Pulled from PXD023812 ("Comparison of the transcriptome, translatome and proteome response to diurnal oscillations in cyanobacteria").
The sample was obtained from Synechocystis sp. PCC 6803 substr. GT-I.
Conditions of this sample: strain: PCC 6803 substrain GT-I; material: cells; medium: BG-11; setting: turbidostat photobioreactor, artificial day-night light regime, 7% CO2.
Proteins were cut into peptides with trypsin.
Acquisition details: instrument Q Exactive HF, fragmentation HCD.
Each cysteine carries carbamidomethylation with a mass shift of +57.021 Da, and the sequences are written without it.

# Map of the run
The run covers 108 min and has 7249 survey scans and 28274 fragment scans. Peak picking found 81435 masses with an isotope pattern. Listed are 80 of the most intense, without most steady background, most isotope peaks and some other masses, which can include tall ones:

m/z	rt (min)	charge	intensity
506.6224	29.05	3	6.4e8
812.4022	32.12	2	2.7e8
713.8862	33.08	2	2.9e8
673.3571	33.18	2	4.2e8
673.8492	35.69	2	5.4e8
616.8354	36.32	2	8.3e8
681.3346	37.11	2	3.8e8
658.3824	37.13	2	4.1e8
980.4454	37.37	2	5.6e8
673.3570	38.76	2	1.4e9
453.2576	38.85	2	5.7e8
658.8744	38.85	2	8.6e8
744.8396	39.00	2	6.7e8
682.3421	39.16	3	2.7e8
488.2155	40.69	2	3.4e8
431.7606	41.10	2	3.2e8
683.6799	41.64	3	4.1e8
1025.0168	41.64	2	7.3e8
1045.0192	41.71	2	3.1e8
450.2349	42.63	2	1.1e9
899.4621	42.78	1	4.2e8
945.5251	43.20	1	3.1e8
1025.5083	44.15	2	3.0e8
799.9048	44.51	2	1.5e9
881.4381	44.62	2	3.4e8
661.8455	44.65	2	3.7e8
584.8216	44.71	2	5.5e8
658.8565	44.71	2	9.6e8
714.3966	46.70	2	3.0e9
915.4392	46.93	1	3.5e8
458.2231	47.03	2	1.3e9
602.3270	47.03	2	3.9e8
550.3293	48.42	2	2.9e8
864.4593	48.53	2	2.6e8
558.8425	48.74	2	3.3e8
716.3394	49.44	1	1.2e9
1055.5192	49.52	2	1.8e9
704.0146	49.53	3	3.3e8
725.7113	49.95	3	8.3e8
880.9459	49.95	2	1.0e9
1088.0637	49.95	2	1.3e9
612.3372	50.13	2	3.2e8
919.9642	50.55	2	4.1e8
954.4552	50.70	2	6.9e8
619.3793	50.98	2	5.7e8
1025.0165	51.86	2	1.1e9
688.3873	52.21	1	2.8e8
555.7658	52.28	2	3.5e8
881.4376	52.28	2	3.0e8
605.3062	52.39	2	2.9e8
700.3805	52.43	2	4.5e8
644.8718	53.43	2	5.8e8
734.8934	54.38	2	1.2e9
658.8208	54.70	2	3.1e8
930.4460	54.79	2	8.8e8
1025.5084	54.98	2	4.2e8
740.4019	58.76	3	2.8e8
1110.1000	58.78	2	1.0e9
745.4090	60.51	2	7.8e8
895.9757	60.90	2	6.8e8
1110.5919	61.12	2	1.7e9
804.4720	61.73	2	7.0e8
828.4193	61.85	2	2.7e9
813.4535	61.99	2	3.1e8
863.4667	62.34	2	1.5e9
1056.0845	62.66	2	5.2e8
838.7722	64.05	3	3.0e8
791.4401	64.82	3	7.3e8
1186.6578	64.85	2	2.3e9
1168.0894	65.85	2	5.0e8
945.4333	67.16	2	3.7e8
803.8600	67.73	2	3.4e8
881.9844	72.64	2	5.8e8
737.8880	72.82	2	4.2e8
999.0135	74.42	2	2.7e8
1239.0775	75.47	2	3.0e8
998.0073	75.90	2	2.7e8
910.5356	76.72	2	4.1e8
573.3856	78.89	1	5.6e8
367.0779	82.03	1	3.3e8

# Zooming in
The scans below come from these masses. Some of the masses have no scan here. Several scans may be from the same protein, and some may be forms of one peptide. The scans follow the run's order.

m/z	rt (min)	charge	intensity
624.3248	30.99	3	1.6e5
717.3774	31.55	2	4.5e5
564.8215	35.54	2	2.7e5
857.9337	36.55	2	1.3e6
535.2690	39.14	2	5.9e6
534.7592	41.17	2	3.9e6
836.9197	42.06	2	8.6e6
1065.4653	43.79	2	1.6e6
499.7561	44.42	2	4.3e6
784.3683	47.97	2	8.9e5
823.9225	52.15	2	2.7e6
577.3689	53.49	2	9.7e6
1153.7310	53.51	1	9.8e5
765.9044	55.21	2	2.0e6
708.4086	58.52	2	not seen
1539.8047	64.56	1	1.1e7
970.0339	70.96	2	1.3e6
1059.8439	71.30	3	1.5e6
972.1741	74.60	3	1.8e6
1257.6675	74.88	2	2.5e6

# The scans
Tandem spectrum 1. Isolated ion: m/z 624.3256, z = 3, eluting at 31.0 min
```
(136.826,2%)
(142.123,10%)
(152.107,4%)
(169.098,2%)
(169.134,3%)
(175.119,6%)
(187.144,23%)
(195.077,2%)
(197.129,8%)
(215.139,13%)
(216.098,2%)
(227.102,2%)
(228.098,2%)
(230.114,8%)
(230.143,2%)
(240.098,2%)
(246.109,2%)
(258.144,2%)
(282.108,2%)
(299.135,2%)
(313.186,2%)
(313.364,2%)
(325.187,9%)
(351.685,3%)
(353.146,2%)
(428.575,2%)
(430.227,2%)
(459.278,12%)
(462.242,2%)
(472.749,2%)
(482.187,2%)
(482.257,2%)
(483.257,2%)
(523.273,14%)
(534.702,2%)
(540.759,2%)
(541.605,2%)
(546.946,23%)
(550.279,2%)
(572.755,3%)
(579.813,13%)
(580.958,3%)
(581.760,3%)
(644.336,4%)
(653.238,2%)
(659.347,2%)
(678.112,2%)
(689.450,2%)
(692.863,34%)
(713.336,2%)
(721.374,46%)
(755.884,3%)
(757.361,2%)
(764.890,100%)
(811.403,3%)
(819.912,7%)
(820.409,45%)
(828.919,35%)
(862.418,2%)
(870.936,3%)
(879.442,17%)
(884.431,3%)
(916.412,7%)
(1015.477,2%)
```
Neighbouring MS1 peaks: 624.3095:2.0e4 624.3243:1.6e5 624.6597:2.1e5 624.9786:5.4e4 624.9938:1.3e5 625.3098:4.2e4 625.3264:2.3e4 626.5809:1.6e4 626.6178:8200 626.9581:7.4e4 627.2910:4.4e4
Rank 1: LTQSGPELTIEAGDQRR
Chance of being right: 99%
Annotated peaks: y1 175.119; a2 187.144; b2-H2O 197.129; b2 215.139; internal-QS 216.098; internal-PE 227.102; internal-TQ 230.114; y3^2+ 230.143; b3-H2O 325.187; y6^2+ 351.685; b4 430.227; y3 459.278; y8^2+ 472.749; y9^2+ 523.273; y10^2+ 579.813; y11^2+ 644.336; y12^2+ 692.863; y13^2+ 721.374; y14-H2O^2+ 755.884; y14^2+ 764.890; y15-H2O^2+ 819.912; y15-NH3^2+ 820.409; y15^2+ 828.919; y16-NH3^2+ 870.936; y16^2+ 879.442

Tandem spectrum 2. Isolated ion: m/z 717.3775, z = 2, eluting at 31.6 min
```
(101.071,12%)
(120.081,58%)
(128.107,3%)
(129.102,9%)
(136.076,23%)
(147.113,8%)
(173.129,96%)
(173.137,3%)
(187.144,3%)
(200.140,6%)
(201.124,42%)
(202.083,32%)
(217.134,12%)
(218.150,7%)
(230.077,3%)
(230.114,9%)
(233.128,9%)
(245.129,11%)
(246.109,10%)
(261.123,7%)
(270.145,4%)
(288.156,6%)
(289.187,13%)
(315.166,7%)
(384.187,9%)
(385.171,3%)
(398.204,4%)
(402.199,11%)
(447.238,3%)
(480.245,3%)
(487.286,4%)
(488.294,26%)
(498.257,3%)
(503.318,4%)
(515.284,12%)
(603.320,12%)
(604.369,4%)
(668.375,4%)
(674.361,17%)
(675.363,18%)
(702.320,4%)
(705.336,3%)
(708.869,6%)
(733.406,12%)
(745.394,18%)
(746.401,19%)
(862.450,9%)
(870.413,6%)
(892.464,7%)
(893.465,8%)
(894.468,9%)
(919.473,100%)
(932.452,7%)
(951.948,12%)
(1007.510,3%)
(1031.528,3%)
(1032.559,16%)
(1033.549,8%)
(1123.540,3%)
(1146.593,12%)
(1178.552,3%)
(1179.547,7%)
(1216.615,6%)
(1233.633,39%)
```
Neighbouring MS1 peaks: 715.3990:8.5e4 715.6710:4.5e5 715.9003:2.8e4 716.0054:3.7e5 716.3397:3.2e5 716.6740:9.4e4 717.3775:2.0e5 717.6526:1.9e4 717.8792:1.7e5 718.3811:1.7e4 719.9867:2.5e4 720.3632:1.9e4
Rank 1: TVSNIGEETTLAAK
Chance of being right: 99%
Annotated peaks: y1-H2O 129.102; y1 147.113; a2 173.129; y2-H2O 200.140; b2 201.124; internal-SN 202.083; y2 218.150; b3-H2O 270.145; b3 288.156; y3 289.187; internal-SNI 315.166; b4-H2O 384.187; b4-NH3 385.171; b4 402.199; a5 487.286; b5-NH3 498.257; y5 503.318; b5 515.284; y6 604.369; precursor-NH3^2+ 708.869; y7 733.406; y8 862.450; y9 919.473; y10 1032.559; y11 1146.593; b12 1216.615; y12 1233.633

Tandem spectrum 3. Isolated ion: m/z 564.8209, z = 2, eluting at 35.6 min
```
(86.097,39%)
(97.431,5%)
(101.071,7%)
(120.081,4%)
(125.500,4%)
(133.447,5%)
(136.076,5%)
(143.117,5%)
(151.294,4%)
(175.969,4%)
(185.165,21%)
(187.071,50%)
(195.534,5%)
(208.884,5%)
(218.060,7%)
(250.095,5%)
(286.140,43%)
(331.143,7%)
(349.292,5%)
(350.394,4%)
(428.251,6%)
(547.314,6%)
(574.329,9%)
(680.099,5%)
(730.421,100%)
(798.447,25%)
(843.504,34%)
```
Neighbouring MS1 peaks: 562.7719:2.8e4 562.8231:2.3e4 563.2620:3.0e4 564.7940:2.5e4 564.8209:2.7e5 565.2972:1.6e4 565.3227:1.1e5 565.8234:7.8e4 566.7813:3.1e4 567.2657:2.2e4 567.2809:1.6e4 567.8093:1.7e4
Rank 1: GEVIGVNTAIR
Chance of being right: 90%
Annotated peaks: imm. L/I 86.097; b2 187.071; b3 286.140; y5 574.329; y7 730.421; y8 843.504

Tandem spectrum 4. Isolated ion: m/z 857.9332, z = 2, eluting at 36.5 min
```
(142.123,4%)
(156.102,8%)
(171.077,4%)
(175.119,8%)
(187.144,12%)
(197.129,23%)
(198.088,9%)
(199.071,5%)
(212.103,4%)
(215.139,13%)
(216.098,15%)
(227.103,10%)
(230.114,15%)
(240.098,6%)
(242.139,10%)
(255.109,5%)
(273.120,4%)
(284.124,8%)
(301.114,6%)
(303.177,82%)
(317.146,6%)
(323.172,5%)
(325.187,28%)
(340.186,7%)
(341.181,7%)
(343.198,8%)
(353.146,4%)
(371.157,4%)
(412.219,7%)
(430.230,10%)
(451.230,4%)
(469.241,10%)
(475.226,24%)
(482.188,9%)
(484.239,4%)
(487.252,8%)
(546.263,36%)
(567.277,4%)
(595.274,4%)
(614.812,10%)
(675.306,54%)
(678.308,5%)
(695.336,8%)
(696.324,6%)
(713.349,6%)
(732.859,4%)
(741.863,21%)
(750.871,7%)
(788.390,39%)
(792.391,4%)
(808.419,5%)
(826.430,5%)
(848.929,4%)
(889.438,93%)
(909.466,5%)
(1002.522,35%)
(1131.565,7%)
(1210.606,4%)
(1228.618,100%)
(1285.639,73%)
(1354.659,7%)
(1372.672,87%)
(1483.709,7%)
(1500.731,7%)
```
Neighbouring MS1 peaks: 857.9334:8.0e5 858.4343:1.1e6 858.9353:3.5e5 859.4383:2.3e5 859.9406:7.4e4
Relative to scan 1, this peptide measures about 156.10 Da lighter. Recurring here: that scan's b2, b4 and y1. Moved by the same mass, divided by the ion's charge: that scan's y3 to 303.177 (y2 here), y12^2+ to 614.812 (y11^2+ here), y15^2+ to 750.871 (y14^2+ here).
Rank 1: LTQSGPELTIEAGDQR
Chance of being right: 99%
Annotated peaks: y1 175.119; a2 187.144; b2-H2O 197.129; internal-QS-H2O 198.088; internal-TQ-H2O 212.103; b2 215.139; internal-QS 216.098; internal-PE 227.103; internal-TQ 230.114; internal-QSG-H2O 255.109; internal-QSG 273.120; internal-GPE 284.124; internal-GDQ 301.114; y2 303.177; internal-TQS 317.146; b3-H2O 325.187; internal-PEL 340.186; b3 343.198; internal-SGPE 371.157; b4-H2O 412.219; b4 430.230; b5-H2O 469.241; y4 475.226; b5 487.252; y5 546.263; b6-NH3 567.277; y11^2+ 614.812; y6 675.306; b7-H2O 695.336; b7-NH3 696.324; b7 713.349; y14-H2O^2+ 741.863; y14^2+ 750.871; y7 788.390; y15-H2O^2+ 792.391; b8-H2O 808.419; b8 826.430; precursor-H2O^2+ 848.929; y8 889.438; b9-H2O 909.466; y9 1002.522; y10 1131.565; y11-H2O 1210.606; y11 1228.618; y12 1285.639; y13-H2O 1354.659; y13 1372.672; y14-NH3 1483.709; y14 1500.731

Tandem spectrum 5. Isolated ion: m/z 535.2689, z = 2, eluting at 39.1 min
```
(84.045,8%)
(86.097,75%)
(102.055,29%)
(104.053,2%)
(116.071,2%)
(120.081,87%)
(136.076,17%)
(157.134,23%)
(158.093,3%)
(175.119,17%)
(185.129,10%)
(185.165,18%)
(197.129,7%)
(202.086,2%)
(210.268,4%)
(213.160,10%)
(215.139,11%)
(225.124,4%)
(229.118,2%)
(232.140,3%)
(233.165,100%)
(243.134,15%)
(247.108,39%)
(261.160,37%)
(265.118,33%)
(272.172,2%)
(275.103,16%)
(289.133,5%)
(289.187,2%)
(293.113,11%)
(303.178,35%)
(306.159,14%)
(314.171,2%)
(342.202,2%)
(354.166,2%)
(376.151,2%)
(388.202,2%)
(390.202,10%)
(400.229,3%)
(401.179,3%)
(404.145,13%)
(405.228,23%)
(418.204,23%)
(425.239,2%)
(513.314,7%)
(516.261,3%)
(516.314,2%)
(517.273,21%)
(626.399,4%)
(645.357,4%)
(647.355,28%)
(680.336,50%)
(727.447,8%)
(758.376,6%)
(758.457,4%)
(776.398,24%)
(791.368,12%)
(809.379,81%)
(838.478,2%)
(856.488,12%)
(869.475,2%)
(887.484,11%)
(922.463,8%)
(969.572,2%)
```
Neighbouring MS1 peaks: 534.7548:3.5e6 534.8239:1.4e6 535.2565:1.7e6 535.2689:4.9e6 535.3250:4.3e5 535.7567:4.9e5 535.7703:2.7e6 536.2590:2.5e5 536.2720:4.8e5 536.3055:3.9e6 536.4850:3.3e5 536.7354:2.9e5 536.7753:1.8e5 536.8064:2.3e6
Rank 1: FLEYVDAGR
Chance of being right: 99%
Annotated peaks: imm. E-H2O 84.045; imm. L/I 86.097; imm. E 102.055; imm. F 120.081; imm. Y 136.076; y1-NH3 158.093; y1 175.119; internal-LE-CO 215.139; internal-LE-H2O 225.124; y2 232.140; a2 233.165; internal-LE 243.134; b2 261.160; internal-EY-CO 265.118; internal-EY-H2O 275.103; internal-EY 293.113; y3 303.178; b3 390.202; y4-NH3 401.179; y4 418.204; y5 517.273; y6 680.336; y7-H2O 791.368; y7 809.379; y8 922.463
Probably mixed in: VLETIIQRP/2 at m/z 534.82, with y1 116.071; b2 213.160; y2 272.172; b3 342.202; y3 400.229; y4 513.314; y5 626.399; y6 727.447; y7 856.488; y8 969.572

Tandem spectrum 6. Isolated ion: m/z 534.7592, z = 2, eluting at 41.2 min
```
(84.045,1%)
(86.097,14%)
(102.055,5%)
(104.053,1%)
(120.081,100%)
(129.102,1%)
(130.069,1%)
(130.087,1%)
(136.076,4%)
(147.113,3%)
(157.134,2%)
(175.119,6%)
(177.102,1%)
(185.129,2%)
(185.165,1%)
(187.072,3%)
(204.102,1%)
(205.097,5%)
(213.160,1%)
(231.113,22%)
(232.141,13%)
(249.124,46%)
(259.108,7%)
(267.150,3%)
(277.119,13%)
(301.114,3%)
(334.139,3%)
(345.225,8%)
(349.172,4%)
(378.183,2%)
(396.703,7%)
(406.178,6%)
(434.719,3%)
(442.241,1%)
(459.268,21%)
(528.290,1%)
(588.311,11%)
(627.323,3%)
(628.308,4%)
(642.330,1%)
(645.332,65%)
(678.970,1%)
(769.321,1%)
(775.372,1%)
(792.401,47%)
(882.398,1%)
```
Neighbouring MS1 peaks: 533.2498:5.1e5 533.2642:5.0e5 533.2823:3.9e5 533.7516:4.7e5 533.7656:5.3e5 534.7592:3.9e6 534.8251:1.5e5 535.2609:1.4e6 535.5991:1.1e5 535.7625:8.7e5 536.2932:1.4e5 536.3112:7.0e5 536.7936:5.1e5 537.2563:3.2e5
Rank 1: EFFGENLGR
Chance of being right: 99%
Annotated peaks: imm. E-H2O 84.045; imm. L/I 86.097; a1 102.055; imm. F 120.081; y1 175.119; internal-FG-CO 177.102; internal-GE 187.072; internal-FG 205.097; y2 232.141; a2 249.124; b2-H2O 259.108; b2 277.119; internal-GEN 301.114; internal-FGE 334.139; y3 345.225; y7^2+ 396.703; b3-H2O 406.178; y4-NH3 442.241; y4 459.268; y5 588.311; y6-H2O 627.323; y6-NH3 628.308; y6 645.332; y7-NH3 775.372; y7 792.401

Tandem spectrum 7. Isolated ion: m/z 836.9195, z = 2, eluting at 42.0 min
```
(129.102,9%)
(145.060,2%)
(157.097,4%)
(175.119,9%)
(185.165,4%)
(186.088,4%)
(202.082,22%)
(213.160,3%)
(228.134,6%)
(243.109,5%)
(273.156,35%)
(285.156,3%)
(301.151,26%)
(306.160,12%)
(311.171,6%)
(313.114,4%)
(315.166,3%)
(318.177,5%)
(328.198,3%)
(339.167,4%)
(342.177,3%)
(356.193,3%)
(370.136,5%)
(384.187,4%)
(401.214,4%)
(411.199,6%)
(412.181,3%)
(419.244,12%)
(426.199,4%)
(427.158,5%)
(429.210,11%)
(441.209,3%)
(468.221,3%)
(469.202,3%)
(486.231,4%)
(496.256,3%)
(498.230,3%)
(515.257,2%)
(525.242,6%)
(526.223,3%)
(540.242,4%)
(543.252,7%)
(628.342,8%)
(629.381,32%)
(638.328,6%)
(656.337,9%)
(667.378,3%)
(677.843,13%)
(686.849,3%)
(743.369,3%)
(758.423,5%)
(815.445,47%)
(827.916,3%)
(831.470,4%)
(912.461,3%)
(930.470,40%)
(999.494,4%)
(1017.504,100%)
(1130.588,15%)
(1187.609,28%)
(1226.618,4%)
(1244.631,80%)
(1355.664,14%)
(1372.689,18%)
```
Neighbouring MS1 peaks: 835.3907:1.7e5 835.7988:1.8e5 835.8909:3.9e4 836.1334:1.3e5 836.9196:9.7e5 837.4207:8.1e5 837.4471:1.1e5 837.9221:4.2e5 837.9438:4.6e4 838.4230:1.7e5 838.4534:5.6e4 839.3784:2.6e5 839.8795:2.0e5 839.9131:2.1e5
Rank 1: SGGVQGGISN[Deamidated]GEPIIMR
Chance of being right: 99%
Annotated peaks: internal-GV-CO 129.102; b2 145.060; internal-GV 157.097; y1 175.119; internal-QG 186.088; b3 202.082; internal-VQ 228.134; internal-QGG 243.109; a4 273.156; internal-GVQ 285.156; b4 301.151; y2 306.160; internal-GGIS 315.166; internal-GGVQ 342.177; internal-QGGI 356.193; a5 401.214; b5-H2O 411.199; b5-NH3 412.181; y3 419.244; b5 429.210; b6-H2O 468.221; b6-NH3 469.202; b6 486.231; a7 515.257; b7-H2O 525.242; b7-NH3 526.223; b7 543.252; a8 628.342; y5 629.381; b8-H2O 638.328; b8 656.337; y13-H2O^2+ 677.843; y13^2+ 686.849; b9 743.369; y6 758.423; y7 815.445; precursor-H2O^2+ 827.916; y8-H2O 912.461; y8 930.470; y9-H2O 999.494; y9 1017.504; y10 1130.588; y11 1187.609; y12-H2O 1226.618; y12 1244.631; y13-NH3 1355.664; y13 1372.689

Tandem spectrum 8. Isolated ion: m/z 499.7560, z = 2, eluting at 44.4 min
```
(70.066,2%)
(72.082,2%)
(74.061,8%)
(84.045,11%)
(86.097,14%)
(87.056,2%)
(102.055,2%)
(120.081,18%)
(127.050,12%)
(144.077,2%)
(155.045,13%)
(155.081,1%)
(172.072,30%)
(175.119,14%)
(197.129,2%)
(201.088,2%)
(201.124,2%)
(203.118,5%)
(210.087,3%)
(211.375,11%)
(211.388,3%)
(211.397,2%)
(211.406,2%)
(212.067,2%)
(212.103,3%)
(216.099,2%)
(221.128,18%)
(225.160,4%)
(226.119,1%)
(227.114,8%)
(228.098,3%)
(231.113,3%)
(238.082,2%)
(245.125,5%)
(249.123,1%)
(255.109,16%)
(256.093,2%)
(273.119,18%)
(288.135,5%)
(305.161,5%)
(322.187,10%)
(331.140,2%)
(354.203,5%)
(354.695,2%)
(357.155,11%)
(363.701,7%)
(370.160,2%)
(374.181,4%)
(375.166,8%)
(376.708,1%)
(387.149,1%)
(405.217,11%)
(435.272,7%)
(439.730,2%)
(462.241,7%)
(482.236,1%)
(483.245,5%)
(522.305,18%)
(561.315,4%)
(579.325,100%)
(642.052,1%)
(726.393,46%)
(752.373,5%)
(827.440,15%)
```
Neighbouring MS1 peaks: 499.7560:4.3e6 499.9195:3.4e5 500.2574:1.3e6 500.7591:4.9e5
Rank 1: GNTFGSLFR
Chance of being right: 99%
Annotated peaks: imm. T 74.061; imm. L/I 86.097; imm. N 87.056; imm. F 120.081; a2 144.077; b2-NH3 155.045; b2 172.072; y1 175.119; internal-SL 201.124; internal-NT 216.099; internal-TF-CO 221.128; internal-TF-H2O 231.113; a3 245.125; internal-TF 249.123; b3-H2O 255.109; b3-NH3 256.093; b3 273.119; y2-NH3 305.161; y2 322.187; y6-H2O^2+ 354.695; y6^2+ 363.701; y7-H2O^2+ 405.217; y3 435.272; y8-H2O^2+ 462.241; y4 522.305; y5-H2O 561.315; y5 579.325; y6 726.393; y7 827.440

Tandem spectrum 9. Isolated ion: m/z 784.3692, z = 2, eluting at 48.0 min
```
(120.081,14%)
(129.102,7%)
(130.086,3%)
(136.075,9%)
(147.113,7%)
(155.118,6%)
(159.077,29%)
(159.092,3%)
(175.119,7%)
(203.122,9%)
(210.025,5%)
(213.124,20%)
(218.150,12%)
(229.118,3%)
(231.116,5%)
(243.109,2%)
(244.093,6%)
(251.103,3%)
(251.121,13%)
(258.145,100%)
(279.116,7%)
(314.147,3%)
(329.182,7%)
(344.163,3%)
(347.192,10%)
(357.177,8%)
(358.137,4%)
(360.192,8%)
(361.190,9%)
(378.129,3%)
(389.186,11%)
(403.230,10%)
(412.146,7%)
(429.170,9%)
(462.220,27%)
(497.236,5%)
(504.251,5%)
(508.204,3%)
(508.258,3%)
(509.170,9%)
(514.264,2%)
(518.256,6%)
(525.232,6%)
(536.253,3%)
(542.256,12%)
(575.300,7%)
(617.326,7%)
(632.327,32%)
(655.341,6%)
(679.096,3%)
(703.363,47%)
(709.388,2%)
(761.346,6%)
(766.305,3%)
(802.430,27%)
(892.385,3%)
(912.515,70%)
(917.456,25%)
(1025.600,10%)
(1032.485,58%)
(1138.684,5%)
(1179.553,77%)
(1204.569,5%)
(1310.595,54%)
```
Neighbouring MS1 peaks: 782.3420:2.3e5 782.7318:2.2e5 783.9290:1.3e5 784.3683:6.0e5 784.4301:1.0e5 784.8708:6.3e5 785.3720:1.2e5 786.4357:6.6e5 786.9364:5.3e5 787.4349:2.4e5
Rank 1: TGVMFDDVAGIDEAK
Chance of being right: 99%
Annotated peaks: imm. F 120.081; y1-H2O 129.102; y1-NH3 130.086; y1 147.113; b2 159.077; internal-VM-CO 203.122; y2 218.150; internal-ID 229.118; internal-VM 231.116; internal-MF-CO 251.121; b3 258.145; internal-MF 279.116; y3-H2O 329.182; y3 347.192; internal-AGID 357.177; a4 361.190; internal-FDD 378.129; b4 389.186; y4 462.220; a5 508.258; internal-MFDD 509.170; b5 536.253; y5 575.300; y6 632.327; y7 703.363; b7 766.305; y8 802.430; y9 917.456; y10 1032.485; y11 1179.553; y12 1310.595

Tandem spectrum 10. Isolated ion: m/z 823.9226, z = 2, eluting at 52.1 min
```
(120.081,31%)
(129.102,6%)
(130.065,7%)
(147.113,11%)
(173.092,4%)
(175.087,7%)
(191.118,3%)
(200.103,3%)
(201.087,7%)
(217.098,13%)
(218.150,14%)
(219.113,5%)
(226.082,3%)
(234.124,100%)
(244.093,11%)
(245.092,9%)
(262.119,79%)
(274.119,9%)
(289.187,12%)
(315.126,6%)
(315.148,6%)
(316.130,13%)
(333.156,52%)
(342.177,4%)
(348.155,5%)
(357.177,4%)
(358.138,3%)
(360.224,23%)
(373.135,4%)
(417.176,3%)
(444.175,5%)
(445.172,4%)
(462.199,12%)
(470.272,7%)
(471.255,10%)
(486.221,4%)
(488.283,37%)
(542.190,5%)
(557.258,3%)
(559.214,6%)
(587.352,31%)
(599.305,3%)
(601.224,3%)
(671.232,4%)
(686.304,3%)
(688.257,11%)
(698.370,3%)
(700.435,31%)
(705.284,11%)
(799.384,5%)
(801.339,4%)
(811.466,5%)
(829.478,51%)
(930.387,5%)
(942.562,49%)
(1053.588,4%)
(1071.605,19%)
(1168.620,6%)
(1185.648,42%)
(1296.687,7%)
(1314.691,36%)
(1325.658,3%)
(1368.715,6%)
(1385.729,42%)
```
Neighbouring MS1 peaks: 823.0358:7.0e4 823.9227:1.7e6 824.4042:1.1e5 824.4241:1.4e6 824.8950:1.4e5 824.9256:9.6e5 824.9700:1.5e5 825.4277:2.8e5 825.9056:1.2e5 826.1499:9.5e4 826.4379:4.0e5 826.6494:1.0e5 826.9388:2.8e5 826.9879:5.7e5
Rank 1: NFAENELELVQAAAK
Chance of being right: 99%
Annotated peaks: imm. F 120.081; y1-H2O 129.102; y1 147.113; internal-AE-CO 173.092; internal-FA-CO 191.118; internal-QA 200.103; internal-AE 201.087; y2 218.150; internal-FA 219.113; internal-EN-H2O 226.082; a2 234.124; internal-EN 244.093; b2-NH3 245.092; b2 262.119; y3 289.187; b3-H2O 315.148; b3-NH3 316.130; b3 333.156; internal-QAAA 342.177; internal-FAE 348.155; internal-NEL 357.177; y4 360.224; internal-ENE 373.135; internal-AENE 444.175; b4-NH3 445.172; b4 462.199; y5-NH3 471.255; internal-ENEL 486.221; y5 488.283; b5-NH3 559.214; y6 587.352; b6-NH3 688.257; y7 700.435; b6 705.284; b7-NH3 801.339; y8-H2O 811.466; y8 829.478; b8-NH3 930.387; y9 942.562; y10-H2O 1053.588; y10 1071.605; y11-NH3 1168.620; y11 1185.648; y12-H2O 1296.687; y12 1314.691; y13 1385.729

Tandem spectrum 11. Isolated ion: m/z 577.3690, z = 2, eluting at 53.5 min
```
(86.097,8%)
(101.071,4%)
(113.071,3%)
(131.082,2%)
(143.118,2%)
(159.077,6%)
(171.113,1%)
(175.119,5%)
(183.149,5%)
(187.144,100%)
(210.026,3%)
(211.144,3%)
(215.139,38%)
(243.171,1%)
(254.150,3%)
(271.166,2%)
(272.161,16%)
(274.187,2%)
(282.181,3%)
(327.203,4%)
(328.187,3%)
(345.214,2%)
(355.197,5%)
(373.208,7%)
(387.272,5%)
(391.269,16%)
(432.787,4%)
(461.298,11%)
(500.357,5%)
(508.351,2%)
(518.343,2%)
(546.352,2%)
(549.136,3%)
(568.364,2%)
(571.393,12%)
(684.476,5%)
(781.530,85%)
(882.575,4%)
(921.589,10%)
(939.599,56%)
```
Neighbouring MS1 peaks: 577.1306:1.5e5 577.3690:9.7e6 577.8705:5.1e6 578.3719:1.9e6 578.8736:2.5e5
Rank 1: TLGTPIAILVR
Chance of being right: 99%
Annotated peaks: imm. L/I 86.097; internal-GT-CO 131.082; internal-LG-CO 143.118; internal-GT 159.077; internal-LG 171.113; y1 175.119; internal-PI-CO 183.149; a2 187.144; internal-PI 211.144; b2 215.139; b3-H2O 254.150; b3 272.161; y2 274.187; internal-PIA 282.181; a4 345.214; b4-H2O 355.197; b4 373.208; y3 387.272; y7^2+ 391.269; y8-H2O^2+ 432.787; y9-H2O^2+ 461.298; y4 500.357; internal-PIAIL 508.351; precursor-H2O^2+ 568.364; y5 571.393; y6 684.476; y7 781.530; y8 882.575; y9-H2O 921.589; y9 939.599

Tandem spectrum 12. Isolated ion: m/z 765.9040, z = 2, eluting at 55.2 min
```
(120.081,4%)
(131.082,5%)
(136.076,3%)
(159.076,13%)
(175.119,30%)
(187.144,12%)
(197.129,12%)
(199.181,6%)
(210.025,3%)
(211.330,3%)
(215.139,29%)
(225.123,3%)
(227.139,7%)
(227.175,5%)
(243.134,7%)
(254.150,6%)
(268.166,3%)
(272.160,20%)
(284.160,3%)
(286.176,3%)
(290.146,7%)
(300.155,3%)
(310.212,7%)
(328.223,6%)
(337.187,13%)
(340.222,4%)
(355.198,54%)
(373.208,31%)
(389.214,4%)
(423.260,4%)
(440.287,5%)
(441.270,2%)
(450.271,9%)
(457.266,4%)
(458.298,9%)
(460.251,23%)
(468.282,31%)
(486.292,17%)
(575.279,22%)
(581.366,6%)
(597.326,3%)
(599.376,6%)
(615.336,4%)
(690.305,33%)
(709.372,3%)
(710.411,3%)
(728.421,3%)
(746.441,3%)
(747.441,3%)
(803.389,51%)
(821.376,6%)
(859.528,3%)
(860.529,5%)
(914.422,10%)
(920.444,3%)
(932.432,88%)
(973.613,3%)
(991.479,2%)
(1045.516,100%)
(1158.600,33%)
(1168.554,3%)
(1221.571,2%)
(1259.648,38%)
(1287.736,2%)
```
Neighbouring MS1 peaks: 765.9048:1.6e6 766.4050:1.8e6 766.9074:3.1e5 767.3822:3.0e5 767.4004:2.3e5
Rank 1: SAITLLEIDDAVDR
Chance of being right: 99%
Annotated peaks: a2 131.082; b2 159.076; y1 175.119; internal-IT-CO 187.144; internal-IT-H2O 197.129; internal-LL-CO 199.181; internal-IT 215.139; internal-LE-H2O 225.123; internal-LL 227.175; internal-LE 243.134; b3-H2O 254.150; internal-AIT-H2O 268.166; b3 272.160; internal-AIT 286.176; y2 290.146; internal-ITL-H2O 310.212; internal-ITL 328.223; b4-H2O 355.198; b4 373.208; y3 389.214; internal-TLLE 457.266; a5 458.298; y4 460.251; b5-H2O 468.282; b5 486.292; y5 575.279; b6-H2O 581.366; b6 599.376; y6 690.305; b7-H2O 710.411; b7 728.421; y7 803.389; y8-H2O 914.422; y8 932.432; y9 1045.516; y10 1158.600; y11 1259.648

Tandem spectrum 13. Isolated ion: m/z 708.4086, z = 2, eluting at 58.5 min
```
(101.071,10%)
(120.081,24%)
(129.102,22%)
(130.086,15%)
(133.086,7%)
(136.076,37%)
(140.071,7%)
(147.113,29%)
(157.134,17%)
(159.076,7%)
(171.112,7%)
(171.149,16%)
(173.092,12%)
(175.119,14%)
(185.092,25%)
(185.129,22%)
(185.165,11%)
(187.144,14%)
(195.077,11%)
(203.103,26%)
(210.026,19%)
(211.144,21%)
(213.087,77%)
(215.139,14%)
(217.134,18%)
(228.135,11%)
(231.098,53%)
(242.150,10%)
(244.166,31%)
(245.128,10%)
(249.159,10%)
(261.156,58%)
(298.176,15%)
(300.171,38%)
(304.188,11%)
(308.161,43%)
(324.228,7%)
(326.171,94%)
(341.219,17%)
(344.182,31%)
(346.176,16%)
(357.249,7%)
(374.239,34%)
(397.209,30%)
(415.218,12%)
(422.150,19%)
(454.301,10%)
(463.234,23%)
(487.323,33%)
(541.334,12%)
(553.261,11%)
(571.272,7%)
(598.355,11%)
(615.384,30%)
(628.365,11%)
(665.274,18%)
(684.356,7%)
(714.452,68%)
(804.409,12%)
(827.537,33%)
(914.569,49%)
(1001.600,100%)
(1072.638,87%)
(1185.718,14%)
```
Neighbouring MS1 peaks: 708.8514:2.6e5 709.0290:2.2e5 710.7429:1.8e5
Rank 1: ETIASSIVQLINK
Chance of being right: 99%
Annotated peaks: imm. Q 101.071; y1-H2O 129.102; y1-NH3 130.086; y1 147.113; internal-IA-CO 157.134; internal-AS 159.076; internal-IA 185.129; internal-TI-CO 187.144; a2 203.103; b2-H2O 213.087; internal-TI 215.139; internal-VQ 228.135; b2 231.098; internal-QL 242.150; y2 261.156; b3-H2O 326.171; internal-IVQ 341.219; b3 344.182; y3 374.239; b4-H2O 397.209; b4 415.218; internal-IVQL 454.301; y4 487.323; b6-H2O 571.272; y5-NH3 598.355; y5 615.384; b7-H2O 684.356; y6 714.452; y7 827.537; y8 914.569; y9 1001.600; y10 1072.638; y11 1185.718

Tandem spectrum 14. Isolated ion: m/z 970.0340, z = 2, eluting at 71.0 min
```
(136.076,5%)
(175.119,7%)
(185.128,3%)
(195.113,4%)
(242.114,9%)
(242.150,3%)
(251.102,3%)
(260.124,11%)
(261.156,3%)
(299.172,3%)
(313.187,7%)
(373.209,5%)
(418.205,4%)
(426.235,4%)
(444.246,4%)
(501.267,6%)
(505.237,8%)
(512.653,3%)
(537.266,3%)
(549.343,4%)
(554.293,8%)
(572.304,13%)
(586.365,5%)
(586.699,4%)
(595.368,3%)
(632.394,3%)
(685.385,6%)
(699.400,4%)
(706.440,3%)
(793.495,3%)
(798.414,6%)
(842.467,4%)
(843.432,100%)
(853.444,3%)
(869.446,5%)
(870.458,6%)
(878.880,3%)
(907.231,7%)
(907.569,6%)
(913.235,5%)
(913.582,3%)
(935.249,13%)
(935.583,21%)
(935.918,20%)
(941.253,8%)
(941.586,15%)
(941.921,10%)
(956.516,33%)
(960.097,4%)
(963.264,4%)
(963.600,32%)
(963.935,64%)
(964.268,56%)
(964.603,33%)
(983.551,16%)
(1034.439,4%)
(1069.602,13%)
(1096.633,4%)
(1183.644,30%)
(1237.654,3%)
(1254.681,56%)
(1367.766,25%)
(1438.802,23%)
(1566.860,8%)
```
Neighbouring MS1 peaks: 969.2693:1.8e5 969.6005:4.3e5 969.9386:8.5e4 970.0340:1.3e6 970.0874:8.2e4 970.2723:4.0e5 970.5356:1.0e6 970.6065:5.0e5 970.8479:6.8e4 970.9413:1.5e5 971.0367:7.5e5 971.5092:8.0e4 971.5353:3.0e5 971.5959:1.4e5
Rank 1: TSALQAIANLLPQLSGGER
Chance of being right: 99%
Annotated peaks: y1 175.119; internal-AL 185.128; b3-H2O 242.114; internal-LQ 242.150; b3 260.124; internal-IAN 299.172; internal-ALQ 313.187; b4 373.209; y4 418.205; internal-PQLS 426.235; b5 501.267; y5 505.237; b6-H2O 554.293; b6 572.304; b7 685.385; y8 843.432; b9-NH3 853.444; y9 956.516; b10 983.551; y10 1069.602; b11 1096.633; y11 1183.644; y12-NH3 1237.654; y12 1254.681; y13 1367.766; y14 1438.802; y15 1566.860

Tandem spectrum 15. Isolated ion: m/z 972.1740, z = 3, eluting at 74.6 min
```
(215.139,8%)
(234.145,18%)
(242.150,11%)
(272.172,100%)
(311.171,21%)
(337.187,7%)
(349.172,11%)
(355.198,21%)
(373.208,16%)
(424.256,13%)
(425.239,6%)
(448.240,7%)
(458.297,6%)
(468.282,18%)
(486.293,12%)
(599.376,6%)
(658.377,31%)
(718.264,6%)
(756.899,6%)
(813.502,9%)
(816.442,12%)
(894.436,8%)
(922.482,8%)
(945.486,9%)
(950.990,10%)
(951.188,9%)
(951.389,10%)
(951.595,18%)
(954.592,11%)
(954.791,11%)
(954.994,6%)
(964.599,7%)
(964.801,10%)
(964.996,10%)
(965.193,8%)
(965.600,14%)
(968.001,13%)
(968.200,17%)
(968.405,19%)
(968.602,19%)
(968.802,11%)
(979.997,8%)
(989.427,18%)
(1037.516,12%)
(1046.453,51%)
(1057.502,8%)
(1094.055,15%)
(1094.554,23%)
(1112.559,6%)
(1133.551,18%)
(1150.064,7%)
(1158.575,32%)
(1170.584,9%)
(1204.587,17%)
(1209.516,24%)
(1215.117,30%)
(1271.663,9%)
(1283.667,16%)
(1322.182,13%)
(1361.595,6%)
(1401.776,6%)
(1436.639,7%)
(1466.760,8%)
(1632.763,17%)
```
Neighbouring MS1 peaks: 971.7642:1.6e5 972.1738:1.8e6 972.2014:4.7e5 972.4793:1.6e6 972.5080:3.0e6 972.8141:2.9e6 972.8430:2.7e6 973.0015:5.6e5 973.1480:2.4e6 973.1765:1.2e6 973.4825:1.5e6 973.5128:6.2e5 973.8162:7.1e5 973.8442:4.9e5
Against scan 12, the neutral mass is about 1383.71 Da heavier. Recurring here: that scan's b4, b5 and b6.
Rank 1: SAITLLEIDDAVDRVVAGMEGTPLVDSK
Chance of being right: 99%
Annotated peaks: y2 234.145; y3 349.172; b4-H2O 355.198; b4 373.208; internal-PLVD 425.239; y4 448.240; a5 458.297; b5-H2O 468.282; b5 486.293; b6 599.376; y6 658.377; b14^2+ 756.899; y8 816.442; y18^2+ 922.482; y9 945.486; y19^2+ 979.997; y20^2+ 1037.516; y21^2+ 1094.055; y21^2+ isotope 1094.554; y11 1133.551; y22-NH3^2+ 1150.064; y22^2+ 1158.575; y12 1204.587; y23^2+ 1215.117; y24^2+ 1271.663; b25^2+ 1283.667; y25^2+ 1322.182

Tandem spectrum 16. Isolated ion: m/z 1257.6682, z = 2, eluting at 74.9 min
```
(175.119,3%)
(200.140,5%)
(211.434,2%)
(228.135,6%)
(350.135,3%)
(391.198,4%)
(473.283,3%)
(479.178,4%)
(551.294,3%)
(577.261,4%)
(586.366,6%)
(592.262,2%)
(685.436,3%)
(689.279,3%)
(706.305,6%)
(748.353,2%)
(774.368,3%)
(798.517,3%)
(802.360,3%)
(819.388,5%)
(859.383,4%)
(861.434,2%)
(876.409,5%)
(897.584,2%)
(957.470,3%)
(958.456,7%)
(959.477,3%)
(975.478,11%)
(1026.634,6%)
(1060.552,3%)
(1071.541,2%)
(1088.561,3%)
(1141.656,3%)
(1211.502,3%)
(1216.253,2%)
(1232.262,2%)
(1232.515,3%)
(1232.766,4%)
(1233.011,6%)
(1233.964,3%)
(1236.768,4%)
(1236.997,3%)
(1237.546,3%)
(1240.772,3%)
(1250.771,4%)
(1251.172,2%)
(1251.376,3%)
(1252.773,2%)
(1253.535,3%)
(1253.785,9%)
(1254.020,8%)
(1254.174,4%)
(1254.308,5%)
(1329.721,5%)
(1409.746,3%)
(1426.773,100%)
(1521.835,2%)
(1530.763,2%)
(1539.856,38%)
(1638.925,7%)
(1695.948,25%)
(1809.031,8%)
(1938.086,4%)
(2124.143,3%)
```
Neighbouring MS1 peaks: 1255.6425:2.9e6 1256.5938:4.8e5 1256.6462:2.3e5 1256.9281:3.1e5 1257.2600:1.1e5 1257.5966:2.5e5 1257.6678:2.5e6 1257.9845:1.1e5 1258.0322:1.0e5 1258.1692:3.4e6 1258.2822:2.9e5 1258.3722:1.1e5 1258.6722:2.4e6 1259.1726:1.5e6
Rank 1: NIYGEELGVLPGMDEVLVLNALR
Chance of being right: 99%
Annotated peaks: y1 175.119; a2 200.140; b2 228.135; internal-YGE 350.135; b3 391.198; y4 473.283; internal-YGEE 479.178; b5 577.261; y5 586.366; y6 685.436; b6-NH3 689.279; b6 706.305; y7 798.517; b7-NH3 802.360; b7 819.388; b8-NH3 859.383; b8 876.409; y8 897.584; b9-H2O 957.470; b9-NH3 958.456; b9 975.478; y9 1026.634; b10-NH3 1071.541; b10 1088.561; y10 1141.656; y12 1329.721; y13-NH3 1409.746; y13 1426.773; y14-H2O 1521.835; y14 1539.856; y15 1638.925; y16 1695.948; y17 1809.031; y18 1938.086; y20 2124.143

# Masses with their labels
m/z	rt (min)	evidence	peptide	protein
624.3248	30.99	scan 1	LTQSGPELTIEAGDQRR	Slr1794 protein (P72799)
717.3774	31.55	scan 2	TVSNIGEETTLAAK	aroC
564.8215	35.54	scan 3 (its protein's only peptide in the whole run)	GEVIGVNTAIR	hhoB (rests on one peptide)
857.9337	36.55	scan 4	LTQSGPELTIEAGDQR	Slr1794 protein (P72799)
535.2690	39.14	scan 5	FLEYVDAGR	ftsH2
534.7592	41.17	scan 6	EFFGENLGR	Slr1610 protein (P72888)
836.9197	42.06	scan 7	SGGVQGGISN[Deamidated]GEPIIMR	aroC
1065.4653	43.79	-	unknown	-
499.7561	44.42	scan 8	GNTFGSLFR	aroC
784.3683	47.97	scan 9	TGVMFDDVAGIDEAK	ftsH2
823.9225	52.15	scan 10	NFAENELELVQAAAK	psaE
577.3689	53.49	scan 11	TLGTPIAILVR	aroC
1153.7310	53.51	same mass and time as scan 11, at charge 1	TLGTPIAILVR	aroC
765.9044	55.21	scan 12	SAITLLEIDDAVDR	ftsH2
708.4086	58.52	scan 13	ETIASSIVQLINK	slr1919
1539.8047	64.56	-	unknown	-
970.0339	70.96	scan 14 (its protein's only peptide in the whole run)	TSALQAIANLLPQLSGGER	Sll7034 protein (Q6ZEG4) (rests on one peptide)
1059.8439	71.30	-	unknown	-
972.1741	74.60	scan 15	SAITLLEIDDAVDRVVAGMEGTPLVDSK	ftsH2
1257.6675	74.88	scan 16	NIYGEELGVLPGMDEVLVLNALR	Slr1794 protein (P72799)

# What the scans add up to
- Scans 1, 4 and 16: 3 peptides of Slr1794 protein (slr1794, P72799). These scans cover residues 94-116 and 319-335 of its 362 residues.
- Scans 2, 7, 8 and 11: 4 peptides of Chorismate synthase (aroC, P23353). These scans cover residues 2-10, 75-85, 281-297 and 312-325 of its 362 residues.
- Scans 5, 9, 12 and 15: 4 peptides of ATP-dependent zinc metalloprotease FtsH 2 (ftsH2, Q55700). These scans cover residues 48-56, 167-181 and 398-425 of its 627 residues.